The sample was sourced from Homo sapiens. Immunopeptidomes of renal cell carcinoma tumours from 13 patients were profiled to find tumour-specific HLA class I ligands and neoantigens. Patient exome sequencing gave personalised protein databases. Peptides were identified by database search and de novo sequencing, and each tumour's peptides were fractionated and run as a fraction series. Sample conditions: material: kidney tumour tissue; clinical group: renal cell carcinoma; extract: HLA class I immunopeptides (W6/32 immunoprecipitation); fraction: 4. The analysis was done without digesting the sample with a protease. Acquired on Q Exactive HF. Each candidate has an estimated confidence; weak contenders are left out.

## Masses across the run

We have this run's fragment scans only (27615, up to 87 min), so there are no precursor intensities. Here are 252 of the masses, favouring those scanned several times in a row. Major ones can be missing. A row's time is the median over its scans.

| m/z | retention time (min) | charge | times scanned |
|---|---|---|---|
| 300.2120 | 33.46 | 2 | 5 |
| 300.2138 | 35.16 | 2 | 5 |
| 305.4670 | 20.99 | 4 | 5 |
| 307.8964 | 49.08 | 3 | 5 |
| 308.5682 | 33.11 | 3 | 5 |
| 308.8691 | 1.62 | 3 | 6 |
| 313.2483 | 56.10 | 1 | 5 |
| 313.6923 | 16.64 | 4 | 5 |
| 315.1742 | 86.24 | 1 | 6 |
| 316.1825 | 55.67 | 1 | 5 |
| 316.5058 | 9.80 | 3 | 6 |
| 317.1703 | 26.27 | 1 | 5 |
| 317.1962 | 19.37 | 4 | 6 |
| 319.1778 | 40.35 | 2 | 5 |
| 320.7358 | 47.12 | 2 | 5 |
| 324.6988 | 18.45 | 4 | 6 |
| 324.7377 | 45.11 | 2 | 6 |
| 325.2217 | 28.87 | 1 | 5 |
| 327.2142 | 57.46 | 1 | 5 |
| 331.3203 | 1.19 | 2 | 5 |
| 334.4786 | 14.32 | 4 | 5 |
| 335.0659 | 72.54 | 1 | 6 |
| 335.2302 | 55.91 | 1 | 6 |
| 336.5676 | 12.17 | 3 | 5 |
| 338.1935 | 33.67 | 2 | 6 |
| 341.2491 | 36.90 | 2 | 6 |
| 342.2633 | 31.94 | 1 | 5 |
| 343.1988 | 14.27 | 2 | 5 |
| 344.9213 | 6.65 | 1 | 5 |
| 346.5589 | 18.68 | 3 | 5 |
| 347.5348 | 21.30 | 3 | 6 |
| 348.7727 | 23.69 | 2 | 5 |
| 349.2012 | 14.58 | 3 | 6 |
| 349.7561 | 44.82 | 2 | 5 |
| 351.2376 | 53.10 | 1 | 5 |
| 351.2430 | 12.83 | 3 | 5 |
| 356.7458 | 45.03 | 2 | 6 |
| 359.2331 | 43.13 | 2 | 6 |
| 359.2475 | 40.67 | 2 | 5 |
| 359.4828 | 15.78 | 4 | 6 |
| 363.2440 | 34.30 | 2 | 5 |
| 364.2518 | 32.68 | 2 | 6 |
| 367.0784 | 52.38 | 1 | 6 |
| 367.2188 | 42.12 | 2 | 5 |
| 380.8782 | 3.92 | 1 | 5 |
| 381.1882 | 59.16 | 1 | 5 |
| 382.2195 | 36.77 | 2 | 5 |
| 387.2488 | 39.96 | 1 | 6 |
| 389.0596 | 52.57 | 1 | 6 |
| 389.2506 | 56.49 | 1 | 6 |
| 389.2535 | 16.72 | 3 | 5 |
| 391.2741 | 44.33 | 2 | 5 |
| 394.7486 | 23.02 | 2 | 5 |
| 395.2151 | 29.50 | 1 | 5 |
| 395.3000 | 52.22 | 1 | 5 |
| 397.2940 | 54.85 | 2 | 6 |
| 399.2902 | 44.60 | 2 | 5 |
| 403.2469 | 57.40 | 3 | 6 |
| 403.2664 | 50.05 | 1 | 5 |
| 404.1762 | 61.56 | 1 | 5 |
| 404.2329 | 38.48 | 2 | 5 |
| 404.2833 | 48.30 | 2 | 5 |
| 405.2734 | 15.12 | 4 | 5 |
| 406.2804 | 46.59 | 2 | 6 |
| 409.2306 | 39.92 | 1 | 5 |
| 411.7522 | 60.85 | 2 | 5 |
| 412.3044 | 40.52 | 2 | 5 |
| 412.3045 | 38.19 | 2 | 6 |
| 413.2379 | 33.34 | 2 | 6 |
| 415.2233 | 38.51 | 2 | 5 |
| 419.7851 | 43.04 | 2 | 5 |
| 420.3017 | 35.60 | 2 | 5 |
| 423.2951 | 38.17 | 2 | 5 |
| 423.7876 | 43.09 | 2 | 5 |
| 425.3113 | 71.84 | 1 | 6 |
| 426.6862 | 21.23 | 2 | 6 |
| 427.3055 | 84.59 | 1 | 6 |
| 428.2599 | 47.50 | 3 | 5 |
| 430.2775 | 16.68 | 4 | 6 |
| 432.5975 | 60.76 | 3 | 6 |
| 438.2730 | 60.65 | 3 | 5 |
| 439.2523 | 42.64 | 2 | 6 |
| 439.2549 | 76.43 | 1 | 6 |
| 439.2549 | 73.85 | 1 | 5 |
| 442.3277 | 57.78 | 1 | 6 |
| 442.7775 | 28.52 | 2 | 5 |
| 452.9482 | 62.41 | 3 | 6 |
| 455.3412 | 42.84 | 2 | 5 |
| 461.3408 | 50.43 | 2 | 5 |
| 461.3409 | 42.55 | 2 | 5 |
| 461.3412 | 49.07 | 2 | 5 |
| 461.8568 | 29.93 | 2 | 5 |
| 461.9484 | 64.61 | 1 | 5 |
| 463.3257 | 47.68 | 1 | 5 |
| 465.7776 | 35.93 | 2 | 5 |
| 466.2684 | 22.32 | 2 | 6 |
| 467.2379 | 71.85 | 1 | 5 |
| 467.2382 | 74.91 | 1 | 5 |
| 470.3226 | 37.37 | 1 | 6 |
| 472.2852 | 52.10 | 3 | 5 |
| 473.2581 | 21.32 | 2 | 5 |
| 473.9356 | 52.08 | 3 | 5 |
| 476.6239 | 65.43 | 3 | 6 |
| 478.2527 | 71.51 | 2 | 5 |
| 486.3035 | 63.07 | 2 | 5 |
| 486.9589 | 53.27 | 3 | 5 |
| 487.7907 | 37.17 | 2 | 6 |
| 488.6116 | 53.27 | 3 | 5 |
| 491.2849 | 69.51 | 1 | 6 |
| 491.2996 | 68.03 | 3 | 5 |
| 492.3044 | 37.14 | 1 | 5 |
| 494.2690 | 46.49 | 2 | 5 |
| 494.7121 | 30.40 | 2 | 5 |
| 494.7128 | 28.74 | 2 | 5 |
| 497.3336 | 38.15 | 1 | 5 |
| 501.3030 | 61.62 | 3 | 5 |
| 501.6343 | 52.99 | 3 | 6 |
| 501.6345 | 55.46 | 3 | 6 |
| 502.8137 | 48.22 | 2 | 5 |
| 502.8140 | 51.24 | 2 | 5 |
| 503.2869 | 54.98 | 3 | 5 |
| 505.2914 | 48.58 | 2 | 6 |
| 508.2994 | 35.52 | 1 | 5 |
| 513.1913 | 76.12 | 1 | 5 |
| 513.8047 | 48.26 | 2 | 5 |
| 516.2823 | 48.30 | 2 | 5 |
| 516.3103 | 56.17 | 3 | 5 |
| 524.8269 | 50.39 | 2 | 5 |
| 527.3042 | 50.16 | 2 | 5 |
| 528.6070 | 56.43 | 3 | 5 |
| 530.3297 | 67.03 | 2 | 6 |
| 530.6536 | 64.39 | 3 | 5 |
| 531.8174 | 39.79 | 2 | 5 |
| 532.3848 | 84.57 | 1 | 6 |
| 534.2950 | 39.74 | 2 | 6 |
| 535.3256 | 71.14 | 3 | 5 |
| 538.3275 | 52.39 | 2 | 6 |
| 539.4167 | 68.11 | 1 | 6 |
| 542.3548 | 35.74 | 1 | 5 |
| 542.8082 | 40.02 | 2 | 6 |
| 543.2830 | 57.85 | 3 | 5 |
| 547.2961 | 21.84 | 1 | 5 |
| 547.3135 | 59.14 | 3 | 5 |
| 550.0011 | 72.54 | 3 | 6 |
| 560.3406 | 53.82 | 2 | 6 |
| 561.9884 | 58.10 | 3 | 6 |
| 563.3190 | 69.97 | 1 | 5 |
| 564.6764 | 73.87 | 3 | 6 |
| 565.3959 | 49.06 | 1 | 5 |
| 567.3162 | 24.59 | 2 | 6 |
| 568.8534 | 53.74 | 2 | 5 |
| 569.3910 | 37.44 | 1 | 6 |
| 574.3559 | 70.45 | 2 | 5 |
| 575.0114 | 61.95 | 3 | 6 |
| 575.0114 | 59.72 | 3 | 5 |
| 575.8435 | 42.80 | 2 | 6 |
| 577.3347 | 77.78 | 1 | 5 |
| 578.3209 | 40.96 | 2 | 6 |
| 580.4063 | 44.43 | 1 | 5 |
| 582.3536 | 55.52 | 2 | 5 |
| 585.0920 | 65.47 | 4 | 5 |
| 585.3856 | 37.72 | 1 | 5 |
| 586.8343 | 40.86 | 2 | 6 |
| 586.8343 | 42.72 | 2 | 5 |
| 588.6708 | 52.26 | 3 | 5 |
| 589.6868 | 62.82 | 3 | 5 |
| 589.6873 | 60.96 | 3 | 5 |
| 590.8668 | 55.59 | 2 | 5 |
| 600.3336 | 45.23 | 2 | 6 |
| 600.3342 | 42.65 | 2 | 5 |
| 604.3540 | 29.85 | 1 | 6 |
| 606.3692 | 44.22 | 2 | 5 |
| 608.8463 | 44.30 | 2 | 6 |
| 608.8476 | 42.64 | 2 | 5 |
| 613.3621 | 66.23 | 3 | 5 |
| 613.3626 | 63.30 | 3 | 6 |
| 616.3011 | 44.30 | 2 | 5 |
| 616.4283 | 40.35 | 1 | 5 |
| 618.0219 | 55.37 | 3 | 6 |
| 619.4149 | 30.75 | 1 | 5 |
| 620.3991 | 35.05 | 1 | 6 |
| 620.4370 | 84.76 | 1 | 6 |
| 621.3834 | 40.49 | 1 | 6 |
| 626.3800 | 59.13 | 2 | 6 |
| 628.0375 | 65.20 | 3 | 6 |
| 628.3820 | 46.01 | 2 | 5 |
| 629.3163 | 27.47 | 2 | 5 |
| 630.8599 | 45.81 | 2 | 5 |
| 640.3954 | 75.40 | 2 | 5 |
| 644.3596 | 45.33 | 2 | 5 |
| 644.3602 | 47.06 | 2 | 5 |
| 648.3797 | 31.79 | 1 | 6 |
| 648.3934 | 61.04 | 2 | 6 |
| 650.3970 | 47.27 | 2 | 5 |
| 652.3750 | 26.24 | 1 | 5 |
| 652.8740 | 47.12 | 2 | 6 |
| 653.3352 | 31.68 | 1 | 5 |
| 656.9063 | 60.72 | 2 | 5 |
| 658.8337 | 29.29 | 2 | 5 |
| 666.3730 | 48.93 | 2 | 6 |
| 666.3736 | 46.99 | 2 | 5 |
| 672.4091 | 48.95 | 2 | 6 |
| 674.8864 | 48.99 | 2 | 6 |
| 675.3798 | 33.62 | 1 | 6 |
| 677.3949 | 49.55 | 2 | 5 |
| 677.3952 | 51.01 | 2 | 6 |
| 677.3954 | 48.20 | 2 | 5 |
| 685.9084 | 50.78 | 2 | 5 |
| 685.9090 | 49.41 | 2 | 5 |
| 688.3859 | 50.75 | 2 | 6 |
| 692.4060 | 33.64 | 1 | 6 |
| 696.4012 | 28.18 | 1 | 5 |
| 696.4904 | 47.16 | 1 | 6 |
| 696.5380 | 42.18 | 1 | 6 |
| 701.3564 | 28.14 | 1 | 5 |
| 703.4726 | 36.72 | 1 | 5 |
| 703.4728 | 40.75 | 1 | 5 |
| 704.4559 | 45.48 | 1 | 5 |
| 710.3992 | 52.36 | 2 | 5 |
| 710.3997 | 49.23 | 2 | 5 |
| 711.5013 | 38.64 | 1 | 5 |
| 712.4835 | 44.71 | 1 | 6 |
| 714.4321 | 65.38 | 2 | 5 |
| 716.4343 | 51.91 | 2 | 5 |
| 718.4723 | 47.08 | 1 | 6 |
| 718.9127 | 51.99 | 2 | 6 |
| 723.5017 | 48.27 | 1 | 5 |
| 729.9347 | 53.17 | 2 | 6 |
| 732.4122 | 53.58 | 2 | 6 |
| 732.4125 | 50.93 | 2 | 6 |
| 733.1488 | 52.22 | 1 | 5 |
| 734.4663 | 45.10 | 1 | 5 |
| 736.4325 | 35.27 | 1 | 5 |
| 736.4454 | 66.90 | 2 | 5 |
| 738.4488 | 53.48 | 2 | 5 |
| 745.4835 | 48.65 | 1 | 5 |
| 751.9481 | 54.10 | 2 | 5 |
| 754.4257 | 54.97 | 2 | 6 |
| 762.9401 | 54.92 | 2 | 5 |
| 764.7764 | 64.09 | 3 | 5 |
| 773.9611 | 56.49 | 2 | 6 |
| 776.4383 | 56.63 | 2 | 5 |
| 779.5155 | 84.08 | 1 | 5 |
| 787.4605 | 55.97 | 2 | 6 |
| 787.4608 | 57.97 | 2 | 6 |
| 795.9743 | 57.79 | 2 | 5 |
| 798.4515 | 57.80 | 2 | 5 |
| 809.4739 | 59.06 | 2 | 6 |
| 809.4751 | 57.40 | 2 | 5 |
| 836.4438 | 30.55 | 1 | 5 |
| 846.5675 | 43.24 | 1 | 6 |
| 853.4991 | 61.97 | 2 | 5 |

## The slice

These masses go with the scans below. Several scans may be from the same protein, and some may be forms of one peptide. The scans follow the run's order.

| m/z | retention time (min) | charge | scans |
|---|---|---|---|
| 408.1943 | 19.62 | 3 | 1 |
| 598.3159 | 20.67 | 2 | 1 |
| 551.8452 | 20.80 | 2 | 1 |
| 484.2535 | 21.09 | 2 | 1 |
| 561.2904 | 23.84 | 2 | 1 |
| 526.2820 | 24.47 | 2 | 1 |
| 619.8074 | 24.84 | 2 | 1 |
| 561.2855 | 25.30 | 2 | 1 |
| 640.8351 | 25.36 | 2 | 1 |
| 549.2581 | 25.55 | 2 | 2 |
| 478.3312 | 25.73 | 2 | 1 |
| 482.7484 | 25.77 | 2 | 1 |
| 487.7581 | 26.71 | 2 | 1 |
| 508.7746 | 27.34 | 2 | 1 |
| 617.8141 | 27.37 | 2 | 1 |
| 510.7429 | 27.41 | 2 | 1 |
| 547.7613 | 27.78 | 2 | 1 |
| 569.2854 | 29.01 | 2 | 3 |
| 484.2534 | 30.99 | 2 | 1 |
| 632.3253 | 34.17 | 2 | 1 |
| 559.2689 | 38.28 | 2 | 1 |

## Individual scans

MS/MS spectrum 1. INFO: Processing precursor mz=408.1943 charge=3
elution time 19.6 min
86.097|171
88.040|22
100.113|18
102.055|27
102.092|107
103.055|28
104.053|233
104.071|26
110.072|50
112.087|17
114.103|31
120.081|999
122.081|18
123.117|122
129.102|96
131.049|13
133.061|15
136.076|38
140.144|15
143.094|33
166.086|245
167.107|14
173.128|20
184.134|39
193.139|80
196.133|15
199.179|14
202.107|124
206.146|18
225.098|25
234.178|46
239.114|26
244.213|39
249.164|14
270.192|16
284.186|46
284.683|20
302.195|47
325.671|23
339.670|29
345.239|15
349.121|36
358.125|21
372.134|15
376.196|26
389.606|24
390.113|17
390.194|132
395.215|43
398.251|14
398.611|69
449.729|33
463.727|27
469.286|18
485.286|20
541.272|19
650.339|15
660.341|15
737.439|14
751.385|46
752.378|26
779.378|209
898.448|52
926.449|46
Matched peaks:
120.081: F immonium
166.086: y1
104.053: M immonium
779.378: b7
390.194: b7²⁺
898.448: a8
110.072: H immonium
926.449: b8
751.385: a7
395.215: b3
102.055: E immonium
463.727: b8²⁺
239.114: b2
325.671: b6²⁺
112.087: R-NH3 immonium
650.339: b6
Matches: {"THRPTGEFMF": "confident"}

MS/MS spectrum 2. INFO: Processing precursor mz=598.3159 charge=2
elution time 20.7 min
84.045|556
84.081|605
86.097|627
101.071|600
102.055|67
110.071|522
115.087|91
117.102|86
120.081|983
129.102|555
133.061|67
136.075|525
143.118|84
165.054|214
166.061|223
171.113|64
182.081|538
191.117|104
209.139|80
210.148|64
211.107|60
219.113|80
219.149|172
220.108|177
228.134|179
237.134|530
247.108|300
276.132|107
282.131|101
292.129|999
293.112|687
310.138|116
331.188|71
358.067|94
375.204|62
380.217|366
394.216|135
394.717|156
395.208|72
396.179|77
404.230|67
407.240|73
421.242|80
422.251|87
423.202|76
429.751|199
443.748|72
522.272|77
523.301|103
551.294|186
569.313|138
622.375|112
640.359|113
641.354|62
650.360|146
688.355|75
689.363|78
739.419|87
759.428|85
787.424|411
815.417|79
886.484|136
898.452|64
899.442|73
Matched peaks:
292.129: y2-H2O
120.081: F immonium
293.112: y2-NH3
84.081: K-NH3 immonium
101.071: Q immonium
84.045: Q-NH3 immonium
182.081: y1
237.134: b2
136.075: Y immonium
110.071: H immonium
787.424: b7
569.313: b5
886.484: b8
394.216: b7²⁺
310.138: y2
640.359: b6
276.132: GFA internal
422.251: b4
759.428: a7
209.139: a2
423.202: GFAF internal
443.748: b8²⁺
404.230: KGFA internal
375.204: FVQ internal
Matches: {"VHKGFAFVQY": "confident"}

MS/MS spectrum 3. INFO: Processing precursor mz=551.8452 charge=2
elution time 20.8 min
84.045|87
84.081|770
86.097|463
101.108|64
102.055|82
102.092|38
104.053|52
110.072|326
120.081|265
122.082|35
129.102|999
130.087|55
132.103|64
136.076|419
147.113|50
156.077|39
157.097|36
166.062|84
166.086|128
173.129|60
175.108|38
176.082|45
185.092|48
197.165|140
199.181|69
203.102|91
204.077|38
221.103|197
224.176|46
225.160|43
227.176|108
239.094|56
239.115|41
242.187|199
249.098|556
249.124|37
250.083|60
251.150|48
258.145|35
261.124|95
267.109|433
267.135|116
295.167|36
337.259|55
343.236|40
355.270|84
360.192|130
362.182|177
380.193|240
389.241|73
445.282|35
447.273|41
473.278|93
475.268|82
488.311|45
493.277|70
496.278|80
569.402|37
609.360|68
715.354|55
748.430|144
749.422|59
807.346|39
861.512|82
Matched peaks:
129.102: y1-H2O
84.081: K-NH3 immonium
86.097: L/I immonium
136.076: Y immonium
242.187: b2
748.430: y6
360.192: PYV internal
473.278: LPYV internal
84.045: E-H2O immonium
355.270: b3
102.055: E immonium
861.512: y7
389.241: y3
101.108: a1
130.087: y1-NH3
337.259: b3-H2O
147.113: y1
224.176: b2-H2O
488.311: y4
225.160: b2-NH3
258.145: y2-H2O
Matches: {"KLLPYVLEK": "confident"}

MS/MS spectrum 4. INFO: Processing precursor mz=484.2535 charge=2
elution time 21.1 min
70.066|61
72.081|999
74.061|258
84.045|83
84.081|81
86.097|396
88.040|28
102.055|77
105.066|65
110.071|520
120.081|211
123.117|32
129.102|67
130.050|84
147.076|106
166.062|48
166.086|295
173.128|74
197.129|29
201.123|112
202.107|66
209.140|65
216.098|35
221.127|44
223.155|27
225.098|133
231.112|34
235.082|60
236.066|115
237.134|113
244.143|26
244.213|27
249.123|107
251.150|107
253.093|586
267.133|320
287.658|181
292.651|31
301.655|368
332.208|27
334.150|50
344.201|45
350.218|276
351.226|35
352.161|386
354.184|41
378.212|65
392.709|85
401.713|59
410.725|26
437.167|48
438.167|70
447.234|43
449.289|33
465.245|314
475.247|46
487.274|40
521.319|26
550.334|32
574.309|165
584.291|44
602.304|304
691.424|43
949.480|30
Matched peaks:
72.081: V immonium
253.093: b2
110.071: H immonium
86.097: L/I immonium
352.161: b3
301.655: b5²⁺
267.133: y2
465.245: b4
602.304: b5
166.086: y1
350.218: HVL internal
74.061: T immonium
120.081: F immonium
574.309: a5
225.098: a2
237.134: HV internal
201.123: VT internal
249.123: y2-H2O
251.150: LH internal
392.709: b7-H2O²⁺
173.128: VT-CO internal
209.140: HV-CO internal
235.082: b2-H2O
401.713: b7²⁺
334.150: b3-H2O
475.247: prec-H2O²⁺
584.291: b5-H2O
447.234: b4-H2O
487.274: HVLH internal
449.289: VLHV internal
292.651: b5-H2O²⁺
88.040: a1
223.155: LH-CO internal
Matches: {"DHVLHVTF": "confident"}

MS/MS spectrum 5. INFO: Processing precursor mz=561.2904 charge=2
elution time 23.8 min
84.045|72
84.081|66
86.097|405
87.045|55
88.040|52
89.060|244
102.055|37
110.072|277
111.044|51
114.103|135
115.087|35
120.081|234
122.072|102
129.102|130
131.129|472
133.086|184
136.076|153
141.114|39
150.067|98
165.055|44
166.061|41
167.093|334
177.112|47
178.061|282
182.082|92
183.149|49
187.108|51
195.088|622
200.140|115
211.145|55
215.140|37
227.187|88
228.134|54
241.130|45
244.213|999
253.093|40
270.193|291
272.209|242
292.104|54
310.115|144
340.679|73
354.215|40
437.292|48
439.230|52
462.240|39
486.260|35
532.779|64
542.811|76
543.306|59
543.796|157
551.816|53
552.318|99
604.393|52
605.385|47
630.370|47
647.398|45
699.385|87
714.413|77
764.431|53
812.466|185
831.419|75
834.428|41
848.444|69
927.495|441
Matched peaks:
195.088: b2
927.495: y7
86.097: L/I immonium
167.093: a2
110.072: H immonium
120.081: F immonium
812.466: y6
136.076: Y immonium
310.115: b3
182.082: y1
699.385: y5
340.679: b6²⁺
532.779: y8²⁺
292.104: b3-H2O
88.040: D immonium
462.240: b8-NH3²⁺
Matches: {"GHDITRLFY": "confident"}

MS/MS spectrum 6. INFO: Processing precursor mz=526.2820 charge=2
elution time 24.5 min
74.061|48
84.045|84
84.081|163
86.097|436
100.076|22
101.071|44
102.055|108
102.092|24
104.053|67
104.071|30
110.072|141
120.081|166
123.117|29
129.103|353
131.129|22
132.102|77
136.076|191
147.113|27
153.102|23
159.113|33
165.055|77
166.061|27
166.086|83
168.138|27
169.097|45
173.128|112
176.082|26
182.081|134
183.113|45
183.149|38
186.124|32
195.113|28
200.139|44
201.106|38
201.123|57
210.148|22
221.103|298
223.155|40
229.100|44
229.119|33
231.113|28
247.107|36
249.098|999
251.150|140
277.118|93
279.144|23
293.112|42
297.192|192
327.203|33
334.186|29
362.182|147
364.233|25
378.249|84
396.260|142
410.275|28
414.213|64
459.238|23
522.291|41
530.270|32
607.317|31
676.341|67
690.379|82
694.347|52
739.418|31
Matched peaks:
249.098: b2
86.097: L/I immonium
221.103: a2
297.192: PAK internal
120.081: F immonium
84.081: K-NH3 immonium
362.182: b3
396.260: PAKV internal
110.072: H immonium
251.150: HL internal
102.055: E immonium
277.118: y2-H2O
84.045: a1
166.086: y1
690.379: y6
201.123: VE-CO internal
169.097: PA internal
101.071: Q immonium
200.139: AK internal
522.291: y4
223.155: HL-CO internal
229.119: VE internal
530.270: b5
739.418: b7-H2O
334.186: a3
410.275: LPAK internal
459.238: b4
Matches: {"(pyro)-QHLPAKVEF": "fairly confident"}

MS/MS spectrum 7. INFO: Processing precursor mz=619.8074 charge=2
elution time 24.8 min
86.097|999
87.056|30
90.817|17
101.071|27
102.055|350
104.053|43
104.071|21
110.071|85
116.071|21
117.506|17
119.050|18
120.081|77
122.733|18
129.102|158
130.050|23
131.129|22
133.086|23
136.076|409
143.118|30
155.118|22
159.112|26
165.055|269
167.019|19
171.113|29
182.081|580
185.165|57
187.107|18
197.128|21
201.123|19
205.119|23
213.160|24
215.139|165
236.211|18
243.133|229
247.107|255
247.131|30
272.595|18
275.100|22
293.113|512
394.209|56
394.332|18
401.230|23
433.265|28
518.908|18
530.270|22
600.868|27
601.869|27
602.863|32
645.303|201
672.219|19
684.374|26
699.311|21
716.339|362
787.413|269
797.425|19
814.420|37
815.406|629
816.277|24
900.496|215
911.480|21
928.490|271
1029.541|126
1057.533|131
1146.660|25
Matched peaks:
86.097: L/I immonium
815.406: b7
182.081: y1
293.113: y2-H2O
136.076: Y immonium
716.339: b6
102.055: E immonium
928.490: b8
787.413: a7
243.133: LE internal
900.496: a8
645.303: b5
215.139: LE-CO internal
1057.533: b9
1029.541: a9
185.165: VL-CO internal
104.053: M immonium
143.118: AV-CO internal
171.113: AV internal
213.160: VL internal
401.230: b3
530.270: b4
699.311: b6-NH3
Matches: {"MLREDAVLEY": "confident"}

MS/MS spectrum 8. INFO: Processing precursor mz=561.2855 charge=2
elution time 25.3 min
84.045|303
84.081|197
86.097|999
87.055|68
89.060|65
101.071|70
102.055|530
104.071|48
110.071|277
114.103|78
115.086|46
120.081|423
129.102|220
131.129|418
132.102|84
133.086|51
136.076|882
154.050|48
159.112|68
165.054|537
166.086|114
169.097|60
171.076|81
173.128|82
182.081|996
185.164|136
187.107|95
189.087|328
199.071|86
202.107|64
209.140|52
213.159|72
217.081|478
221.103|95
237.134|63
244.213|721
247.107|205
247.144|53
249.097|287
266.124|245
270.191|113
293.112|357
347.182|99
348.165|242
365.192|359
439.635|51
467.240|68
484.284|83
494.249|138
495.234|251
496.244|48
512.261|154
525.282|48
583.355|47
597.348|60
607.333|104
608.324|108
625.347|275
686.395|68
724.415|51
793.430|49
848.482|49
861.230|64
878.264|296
Matched peaks:
86.097: L/I immonium
182.081: y1
136.076: Y immonium
102.055: E immonium
217.081: SE internal
120.081: F immonium
365.192: b3
293.112: y2-H2O
189.087: SE-CO internal
84.045: E-H2O immonium
249.097: b2-NH3
110.071: H immonium
625.347: b5
495.234: b4-NH3
266.124: b2
348.165: b3-NH3
512.261: b4
494.249: b4-H2O
185.164: LV-CO internal
608.324: b5-NH3
607.333: b5-H2O
347.182: b3-H2O
187.107: VS internal
199.071: SE-H2O internal
213.159: LV internal
101.071: a1
159.112: VS-CO internal
237.134: HV internal
169.097: VS-H2O internal
597.348: a5
247.144: VF internal
209.140: HV-CO internal
724.415: b6
793.430: b7-H2O
Matches: {"QHVFLVSEY": "confident"}

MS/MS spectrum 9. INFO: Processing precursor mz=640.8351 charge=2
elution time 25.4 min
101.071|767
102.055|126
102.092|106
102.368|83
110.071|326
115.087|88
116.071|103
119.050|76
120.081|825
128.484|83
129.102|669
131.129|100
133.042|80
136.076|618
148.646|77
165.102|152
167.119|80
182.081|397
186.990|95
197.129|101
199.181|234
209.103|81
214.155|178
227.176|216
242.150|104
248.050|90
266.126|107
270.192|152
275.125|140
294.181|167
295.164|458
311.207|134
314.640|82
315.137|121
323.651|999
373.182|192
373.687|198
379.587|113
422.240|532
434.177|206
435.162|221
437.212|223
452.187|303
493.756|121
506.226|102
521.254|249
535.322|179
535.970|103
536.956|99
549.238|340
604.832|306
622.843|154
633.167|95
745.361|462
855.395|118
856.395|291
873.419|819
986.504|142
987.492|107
Matched peaks:
323.651: b6²⁺
873.419: b8
101.071: a1
136.076: Y immonium
422.240: PPVQ internal
745.361: b7
295.164: y2
182.081: y1
549.238: b5
110.071: H immonium
452.187: b4
856.395: b8-NH3
199.181: IL-CO internal
437.212: b8²⁺
435.162: b4-NH3
227.176: IL internal
434.177: b4-H2O
373.182: b7²⁺
535.322: PPVQI internal
214.155: QI-CO internal
294.181: PPV internal
986.504: b9
275.125: b5²⁺
315.137: b6-NH3²⁺
493.756: b9²⁺
855.395: b8-H2O
266.126: b2
242.150: QI internal
197.129: PV internal
314.640: b6-H2O²⁺
209.103: HA internal
Matches: {"QHADPPVQILY": "confident"}

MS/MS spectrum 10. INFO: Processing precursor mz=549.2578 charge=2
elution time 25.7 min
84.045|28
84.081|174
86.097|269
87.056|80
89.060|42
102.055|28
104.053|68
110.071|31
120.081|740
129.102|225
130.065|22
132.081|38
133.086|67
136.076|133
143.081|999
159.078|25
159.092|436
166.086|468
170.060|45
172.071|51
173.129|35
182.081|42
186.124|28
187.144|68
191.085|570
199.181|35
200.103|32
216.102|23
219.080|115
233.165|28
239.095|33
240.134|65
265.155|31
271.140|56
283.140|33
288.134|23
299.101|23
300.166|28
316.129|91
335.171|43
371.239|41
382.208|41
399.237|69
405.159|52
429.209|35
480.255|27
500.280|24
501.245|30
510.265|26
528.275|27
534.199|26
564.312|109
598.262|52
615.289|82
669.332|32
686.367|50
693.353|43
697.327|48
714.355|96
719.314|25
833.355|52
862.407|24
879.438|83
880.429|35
Matched peaks:
120.081: F immonium
191.085: a2
166.086: y1
159.092: W immonium
84.081: K-NH3 immonium
219.080: b2
564.312: y5
316.129: WE internal
879.438: y7
87.056: N immonium
399.237: KGNV internal
104.053: M immonium
271.140: GNV internal
833.355: b7
405.159: b3
172.071: GN internal
693.353: y6
429.209: EKGN internal
265.155: y2
501.245: WEKG internal
300.166: KGN internal
186.124: KG internal
84.045: E-H2O immonium
102.055: E immonium
534.199: b4
719.314: b6
862.407: y7-NH3
288.134: WE-CO internal
Matches: {"SMWEKGNVF": "confident"}

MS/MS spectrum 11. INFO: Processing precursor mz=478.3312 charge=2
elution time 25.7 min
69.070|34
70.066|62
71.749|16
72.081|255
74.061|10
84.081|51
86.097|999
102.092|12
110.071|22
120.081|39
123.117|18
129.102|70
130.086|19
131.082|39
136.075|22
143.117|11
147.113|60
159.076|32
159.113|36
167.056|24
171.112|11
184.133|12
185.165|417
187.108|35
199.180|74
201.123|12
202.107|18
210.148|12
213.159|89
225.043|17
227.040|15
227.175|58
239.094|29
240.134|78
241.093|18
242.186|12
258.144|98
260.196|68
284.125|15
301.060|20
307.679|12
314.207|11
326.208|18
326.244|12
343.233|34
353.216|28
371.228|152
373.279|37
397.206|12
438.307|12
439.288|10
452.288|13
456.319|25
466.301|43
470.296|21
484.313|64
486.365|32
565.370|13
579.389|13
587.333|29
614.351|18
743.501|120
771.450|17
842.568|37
Matched peaks:
86.097: L/I immonium
185.165: a2
72.081: V immonium
371.228: b4
743.501: y7
258.144: VGT internal
213.159: b2
240.134: VGT-H2O internal
199.180: LI-CO internal
129.102: y1-H2O
260.196: y2
147.113: y1
227.175: LI internal
84.081: K-NH3 immonium
131.082: GT-CO internal
373.279: y3
842.568: y8
343.233: a4
159.076: GT internal
486.365: y4
353.216: b4-H2O
470.296: b5
130.086: y1-NH3
565.370: b6-H2O
452.288: b5-H2O
242.186: a3
326.244: VLI internal
201.123: TV internal
314.207: TVL internal
74.061: T immonium
Matches: {"IVGTVLIIK": "confident"}

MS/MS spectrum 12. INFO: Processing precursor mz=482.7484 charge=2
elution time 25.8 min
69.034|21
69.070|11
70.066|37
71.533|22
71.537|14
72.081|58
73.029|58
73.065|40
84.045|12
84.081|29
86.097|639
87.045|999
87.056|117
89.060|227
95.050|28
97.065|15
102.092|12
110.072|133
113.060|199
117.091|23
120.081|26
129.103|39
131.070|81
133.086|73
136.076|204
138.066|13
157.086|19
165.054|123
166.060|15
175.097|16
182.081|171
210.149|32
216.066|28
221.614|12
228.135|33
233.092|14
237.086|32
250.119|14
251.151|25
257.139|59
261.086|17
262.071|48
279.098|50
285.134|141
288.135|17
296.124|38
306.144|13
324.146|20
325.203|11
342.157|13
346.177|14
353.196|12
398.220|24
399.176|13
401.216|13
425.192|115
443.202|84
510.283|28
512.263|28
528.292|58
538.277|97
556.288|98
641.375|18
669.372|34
Matched peaks:
86.097: L/I immonium
136.076: Y immonium
182.081: y1
285.134: b2
110.072: H immonium
87.056: N immonium
425.192: b4-H2O
556.288: b5
538.277: b5-H2O
443.202: b4
257.139: a2
528.292: a5
279.098: y2-NH3
296.124: y2
669.372: b6
228.135: LN internal
120.081: F immonium
324.146: b3-H2O
641.375: a6
288.135: FGT-H2O internal
342.157: b3
306.144: FGT internal
Matches: {"HFGTILNY": "confident"}

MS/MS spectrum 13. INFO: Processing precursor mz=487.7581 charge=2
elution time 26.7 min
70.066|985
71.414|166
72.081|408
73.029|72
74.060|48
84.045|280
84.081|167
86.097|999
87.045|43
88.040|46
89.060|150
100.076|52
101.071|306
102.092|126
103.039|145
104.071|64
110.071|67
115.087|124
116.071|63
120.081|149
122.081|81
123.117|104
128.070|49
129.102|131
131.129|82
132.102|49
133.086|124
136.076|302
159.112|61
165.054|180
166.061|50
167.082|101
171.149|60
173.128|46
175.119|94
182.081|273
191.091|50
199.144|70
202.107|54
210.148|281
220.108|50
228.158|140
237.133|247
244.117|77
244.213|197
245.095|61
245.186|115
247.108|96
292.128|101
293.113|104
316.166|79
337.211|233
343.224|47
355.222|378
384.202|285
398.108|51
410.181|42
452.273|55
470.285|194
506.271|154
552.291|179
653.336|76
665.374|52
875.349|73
Matched peaks:
86.097: L/I immonium
70.066: P immonium
72.081: V immonium
101.071: Q immonium
136.076: Y immonium
384.202: b3
84.045: Q-NH3 immonium
182.081: y1
237.133: b2
552.291: b5
120.081: F immonium
293.113: y2-NH3
292.128: y2-H2O
316.166: FPA internal
110.071: H immonium
665.374: b6
Matches: {"VHFPAIQY": "confident"}

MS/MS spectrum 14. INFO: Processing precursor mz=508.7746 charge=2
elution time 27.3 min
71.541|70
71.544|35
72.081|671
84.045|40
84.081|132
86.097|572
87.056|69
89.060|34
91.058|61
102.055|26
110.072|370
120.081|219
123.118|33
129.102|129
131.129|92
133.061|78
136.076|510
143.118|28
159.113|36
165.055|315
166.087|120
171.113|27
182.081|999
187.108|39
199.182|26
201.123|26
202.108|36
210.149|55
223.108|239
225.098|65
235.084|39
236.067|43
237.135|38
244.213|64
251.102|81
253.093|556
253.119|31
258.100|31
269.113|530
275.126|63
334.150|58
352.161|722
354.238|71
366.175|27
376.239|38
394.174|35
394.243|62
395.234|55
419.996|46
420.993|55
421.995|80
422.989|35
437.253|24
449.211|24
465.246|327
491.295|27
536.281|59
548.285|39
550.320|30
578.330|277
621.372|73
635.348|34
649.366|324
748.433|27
Matched peaks:
182.081: y1
352.161: b3
72.081: V immonium
86.097: L/I immonium
253.093: b2
269.113: y2
136.076: Y immonium
110.072: H immonium
465.246: b4
649.366: b6
578.330: b5
251.102: y2-H2O
621.372: a6
225.098: a2
334.150: b3-H2O
235.084: b2-H2O
187.108: VS internal
237.135: HV internal
159.113: VS-CO internal
143.118: AV-CO internal
171.113: AV internal
748.433: b7
437.253: a4
Matches: {"DHVILAVSY": "confident"}

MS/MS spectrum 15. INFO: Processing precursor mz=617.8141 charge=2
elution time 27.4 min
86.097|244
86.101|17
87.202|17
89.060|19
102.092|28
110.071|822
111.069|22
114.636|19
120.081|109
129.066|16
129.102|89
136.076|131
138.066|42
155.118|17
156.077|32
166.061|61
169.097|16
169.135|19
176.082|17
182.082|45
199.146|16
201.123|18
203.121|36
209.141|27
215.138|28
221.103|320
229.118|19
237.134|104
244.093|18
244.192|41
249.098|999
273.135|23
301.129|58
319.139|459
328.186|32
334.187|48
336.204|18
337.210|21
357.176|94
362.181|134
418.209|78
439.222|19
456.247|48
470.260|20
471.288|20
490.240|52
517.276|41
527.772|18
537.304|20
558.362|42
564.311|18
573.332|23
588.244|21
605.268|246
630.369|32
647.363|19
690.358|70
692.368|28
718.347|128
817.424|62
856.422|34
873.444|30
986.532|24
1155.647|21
Matched peaks:
249.098: b2
110.071: H immonium
319.139: y2
221.103: a2
605.268: b5
86.097: L/I immonium
362.181: b3
136.076: Y immonium
718.347: b6
237.134: VH internal
357.176: IQD internal
418.209: y3
690.358: a6
817.424: b7
301.129: y2-H2O
490.240: b4
334.187: a3
456.247: QDIV internal
182.082: y1
517.276: y4
856.422: y7-NH3
630.369: y5
328.186: DIV internal
873.444: y7
209.141: VH-CO internal
986.532: y8
588.244: b5-NH3
470.260: IQDI internal
229.118: DI internal
244.093: QD internal
336.204: VVH internal
201.123: DI-CO internal
199.146: VV internal
Matches: {"(pyro)-QHIQDIVVHY": "confident"}

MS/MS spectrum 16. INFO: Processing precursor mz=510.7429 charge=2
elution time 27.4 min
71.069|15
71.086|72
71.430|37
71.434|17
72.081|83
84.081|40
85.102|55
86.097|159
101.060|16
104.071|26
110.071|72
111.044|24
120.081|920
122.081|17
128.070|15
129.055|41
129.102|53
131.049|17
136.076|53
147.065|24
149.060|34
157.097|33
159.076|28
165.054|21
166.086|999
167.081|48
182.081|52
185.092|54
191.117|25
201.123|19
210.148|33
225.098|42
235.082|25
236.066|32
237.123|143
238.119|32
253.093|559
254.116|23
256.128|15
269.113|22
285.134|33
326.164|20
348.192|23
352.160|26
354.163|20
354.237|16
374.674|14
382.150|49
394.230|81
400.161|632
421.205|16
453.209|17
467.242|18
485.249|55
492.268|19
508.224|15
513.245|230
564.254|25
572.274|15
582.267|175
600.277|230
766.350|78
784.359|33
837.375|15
Matched peaks:
166.086: y1
120.081: F immonium
400.161: b3
253.093: b2
513.245: b4
600.277: b5
582.267: b5-H2O
86.097: L/I immonium
237.123: y2
766.350: b7-H2O
110.071: H immonium
485.249: a4
185.092: SP internal
382.150: b3-H2O
167.081: SP-H2O internal
225.098: a2
784.359: b7
157.097: SP-CO internal
285.134: HF internal
238.119: PSA-H2O internal
159.076: SA internal
235.082: b2-H2O
348.192: FIS internal
201.123: IS internal
421.205: y4
256.128: PSA internal
Matches: {"DHFISPSAF": "confident"}

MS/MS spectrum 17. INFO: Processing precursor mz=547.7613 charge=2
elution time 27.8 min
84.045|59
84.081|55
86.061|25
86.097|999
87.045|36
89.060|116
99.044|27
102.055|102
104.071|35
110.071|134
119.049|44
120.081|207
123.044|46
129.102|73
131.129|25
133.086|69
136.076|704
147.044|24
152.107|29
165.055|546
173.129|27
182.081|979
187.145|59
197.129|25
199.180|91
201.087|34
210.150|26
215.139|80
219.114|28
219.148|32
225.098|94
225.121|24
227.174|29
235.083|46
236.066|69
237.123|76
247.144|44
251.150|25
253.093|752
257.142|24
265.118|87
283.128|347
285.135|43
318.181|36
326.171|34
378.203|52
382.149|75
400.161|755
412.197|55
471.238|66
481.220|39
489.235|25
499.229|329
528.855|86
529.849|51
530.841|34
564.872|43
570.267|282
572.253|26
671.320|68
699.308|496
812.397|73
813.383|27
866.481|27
Matched peaks:
86.097: L/I immonium
182.081: y1
400.161: b3
253.093: b2
136.076: Y immonium
699.308: b6
283.128: y2
499.229: b4
570.267: b5
120.081: F immonium
110.071: H immonium
102.055: E immonium
225.098: a2
265.118: y2-H2O
215.139: LT internal
382.149: b3-H2O
812.397: b7
471.238: a4
187.145: LT-CO internal
84.045: E-H2O immonium
378.203: y3-H2O
235.083: b2-H2O
247.144: FV internal
285.135: HF internal
481.220: b4-H2O
318.181: FVA internal
201.087: AE internal
219.148: FV-CO internal
197.129: LT-H2O internal
257.142: HF-CO internal
Matches: {"DHFVAELTY": "confident"}

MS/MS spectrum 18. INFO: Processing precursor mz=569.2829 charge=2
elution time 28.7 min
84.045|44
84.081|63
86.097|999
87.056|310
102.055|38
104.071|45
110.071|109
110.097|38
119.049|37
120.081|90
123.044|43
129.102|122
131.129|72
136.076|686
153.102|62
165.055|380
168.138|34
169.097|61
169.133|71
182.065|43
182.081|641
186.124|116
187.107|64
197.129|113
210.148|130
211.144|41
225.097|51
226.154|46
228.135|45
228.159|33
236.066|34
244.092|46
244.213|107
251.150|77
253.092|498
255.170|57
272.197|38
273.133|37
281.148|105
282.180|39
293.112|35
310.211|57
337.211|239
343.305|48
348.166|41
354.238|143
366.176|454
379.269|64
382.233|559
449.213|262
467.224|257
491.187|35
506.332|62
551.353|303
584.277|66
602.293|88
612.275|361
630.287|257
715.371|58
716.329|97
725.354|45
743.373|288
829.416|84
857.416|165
Matched peaks:
86.097: L/I immonium
136.076: Y immonium
182.081: y1
253.092: b2
366.176: b3
612.275: b5-H2O
87.056: N immonium
743.373: b6
449.213: b4-H2O
630.287: b5
467.224: b4
857.416: b7
110.071: H immonium
281.148: y2
602.293: a5
829.416: a7
251.150: HL internal
225.097: a2
725.354: b6-H2O
228.135: LN internal
348.166: b3-H2O
Matches: {"DHLTYLNVY": "confident"}

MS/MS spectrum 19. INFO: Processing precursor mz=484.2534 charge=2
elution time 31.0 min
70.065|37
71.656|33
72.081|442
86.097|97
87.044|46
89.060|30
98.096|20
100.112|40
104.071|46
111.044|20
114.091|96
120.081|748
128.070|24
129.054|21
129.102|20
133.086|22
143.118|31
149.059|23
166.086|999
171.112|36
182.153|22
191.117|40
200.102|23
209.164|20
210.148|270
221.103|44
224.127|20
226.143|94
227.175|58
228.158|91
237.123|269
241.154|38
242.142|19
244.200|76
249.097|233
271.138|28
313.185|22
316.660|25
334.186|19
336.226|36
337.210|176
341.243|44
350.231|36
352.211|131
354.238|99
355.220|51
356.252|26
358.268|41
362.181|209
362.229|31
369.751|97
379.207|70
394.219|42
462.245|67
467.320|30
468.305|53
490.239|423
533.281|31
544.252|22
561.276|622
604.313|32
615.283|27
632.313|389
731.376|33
Matched peaks:
166.086: y1
120.081: F immonium
561.276: b5
72.081: V immonium
490.239: b4
632.313: b6
237.123: y2
249.097: b2
362.181: b3
86.097: L/I immonium
379.207: HLQ internal
462.245: a4
221.103: a2
171.112: AV internal
731.376: b7
143.118: AV-CO internal
533.281: a5
271.138: QAA internal
615.283: b6-NH3
316.660: b6²⁺
200.102: QA internal
313.185: LQA internal
544.252: b5-NH3
334.186: a3
Matches: {"(pyro)-QHLQAAVAF": "confident"}

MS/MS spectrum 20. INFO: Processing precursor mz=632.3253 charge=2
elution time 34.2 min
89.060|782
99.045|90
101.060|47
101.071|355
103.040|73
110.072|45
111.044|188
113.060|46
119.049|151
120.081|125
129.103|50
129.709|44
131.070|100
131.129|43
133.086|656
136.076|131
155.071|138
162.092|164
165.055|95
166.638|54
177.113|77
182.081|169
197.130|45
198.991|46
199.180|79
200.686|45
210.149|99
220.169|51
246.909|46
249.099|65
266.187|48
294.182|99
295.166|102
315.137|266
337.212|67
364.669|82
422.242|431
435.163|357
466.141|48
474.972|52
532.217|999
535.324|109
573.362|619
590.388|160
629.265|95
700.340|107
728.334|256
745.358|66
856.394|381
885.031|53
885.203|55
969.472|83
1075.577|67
Compared with scan 9, the neutral mass is about 17.02 Da lighter. Shared peaks include scan 9's y1 and y2. Moved by the same mass, divided by the ion's charge: scan 9's b2 to 249.099, b4 to 435.163, b5 to 532.217, b6²⁺ to 315.137, b7 to 728.334.
Matched peaks:
532.217: b5
422.242: PPVQ internal
856.394: b8
435.163: b4
101.071: Q immonium
315.137: b6²⁺
728.334: b7
182.081: y1
136.076: Y immonium
535.324: PPVQI internal
700.340: a7
295.166: y2
294.182: PPV internal
629.265: b6
969.472: b9
364.669: b7²⁺
249.099: b2
110.072: H immonium
Matches: {"(pyro)-QHADPPVQILY": "fairly confident"}

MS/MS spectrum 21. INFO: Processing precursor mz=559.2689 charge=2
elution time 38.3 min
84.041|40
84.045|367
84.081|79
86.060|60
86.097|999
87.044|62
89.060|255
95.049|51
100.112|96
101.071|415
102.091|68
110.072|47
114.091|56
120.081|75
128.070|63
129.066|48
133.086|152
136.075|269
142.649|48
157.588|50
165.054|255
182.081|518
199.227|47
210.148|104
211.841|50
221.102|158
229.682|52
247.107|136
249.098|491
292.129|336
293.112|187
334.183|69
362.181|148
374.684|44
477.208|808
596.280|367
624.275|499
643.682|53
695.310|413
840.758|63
Matched peaks:
86.097: L/I immonium
477.208: b4
182.081: y1
624.275: b5
249.098: b2
101.071: Q immonium
695.310: b6
596.280: a5
84.045: a1
292.129: y2-H2O
136.075: Y immonium
293.112: y2-NH3
221.102: a2
362.181: b3
120.081: F immonium
334.183: a3
110.072: H immonium
Matches: {"(pyro)-QHIDFAIQY": "confident"}

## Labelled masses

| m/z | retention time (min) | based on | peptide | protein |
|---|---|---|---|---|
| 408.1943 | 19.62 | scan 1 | THRPTGEFMF | HLA-DPA1 |
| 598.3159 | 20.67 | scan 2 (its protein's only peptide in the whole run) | VHKGFAFVQY | HNRNPCL1 (or a close relative) (rests on one peptide) |
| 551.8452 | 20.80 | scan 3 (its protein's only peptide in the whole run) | KLLPYVLEK | INHBB (rests on one peptide) |
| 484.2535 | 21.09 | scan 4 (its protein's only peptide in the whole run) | DHVLHVTF | PARN (rests on one peptide) |
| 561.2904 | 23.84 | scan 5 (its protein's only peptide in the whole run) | GHDITRLFY | POLR2A (rests on one peptide) |
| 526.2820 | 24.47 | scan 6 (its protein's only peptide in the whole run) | (pyro)-QHLPAKVEF | PIK3AP1 (rests on one peptide) |
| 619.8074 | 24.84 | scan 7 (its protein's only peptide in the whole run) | MLREDAVLEY | MSN (rests on one peptide) |
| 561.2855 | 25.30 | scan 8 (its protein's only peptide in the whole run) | QHVFLVSEY | RNASEH2B (rests on one peptide) |
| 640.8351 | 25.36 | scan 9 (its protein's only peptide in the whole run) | QHADPPVQILY | EIF3CL (or a close relative) (rests on one peptide) |
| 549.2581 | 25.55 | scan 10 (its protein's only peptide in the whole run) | SMWEKGNVF | CALD1 (rests on one peptide) |
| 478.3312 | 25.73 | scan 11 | IVGTVLIIK | HLA-DPA1 |
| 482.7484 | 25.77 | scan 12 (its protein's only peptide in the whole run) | HFGTILNY | KCTD13 (or a close relative) (rests on one peptide) |
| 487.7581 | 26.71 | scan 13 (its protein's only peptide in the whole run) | VHFPAIQY | SMG1 (rests on one peptide) |
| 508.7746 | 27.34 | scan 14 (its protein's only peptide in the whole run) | DHVILAVSY | GMPPB (rests on one peptide) |
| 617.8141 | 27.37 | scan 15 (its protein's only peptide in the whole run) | (pyro)-QHIQDIVVHY | RPN1 (rests on one peptide) |
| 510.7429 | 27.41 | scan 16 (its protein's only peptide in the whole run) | DHFISPSAF | ASCC2 (rests on one peptide) |
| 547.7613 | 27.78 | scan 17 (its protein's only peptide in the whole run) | DHFVAELTY | GLOD4 (rests on one peptide) |
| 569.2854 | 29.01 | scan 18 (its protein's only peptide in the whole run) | DHLTYLNVY | DHX38 (rests on one peptide) |
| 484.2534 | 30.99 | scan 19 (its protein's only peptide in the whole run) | (pyro)-QHLQAAVAF | IMP3 (rests on one peptide) |
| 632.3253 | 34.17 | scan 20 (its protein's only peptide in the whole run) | (pyro)-QHADPPVQILY | EIF3CL (or a close relative) (rests on one peptide) |
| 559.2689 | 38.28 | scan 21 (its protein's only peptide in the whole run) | (pyro)-QHIDFAIQY | GPN3 (rests on one peptide) |

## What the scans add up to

- Scans 1 and 11: 2 peptides of HLA class II histocompatibility antigen, DP alpha 1 chain (HLA-DPA1, P20036). These scans cover residues 46-55 and 238-246 of its 260 residues.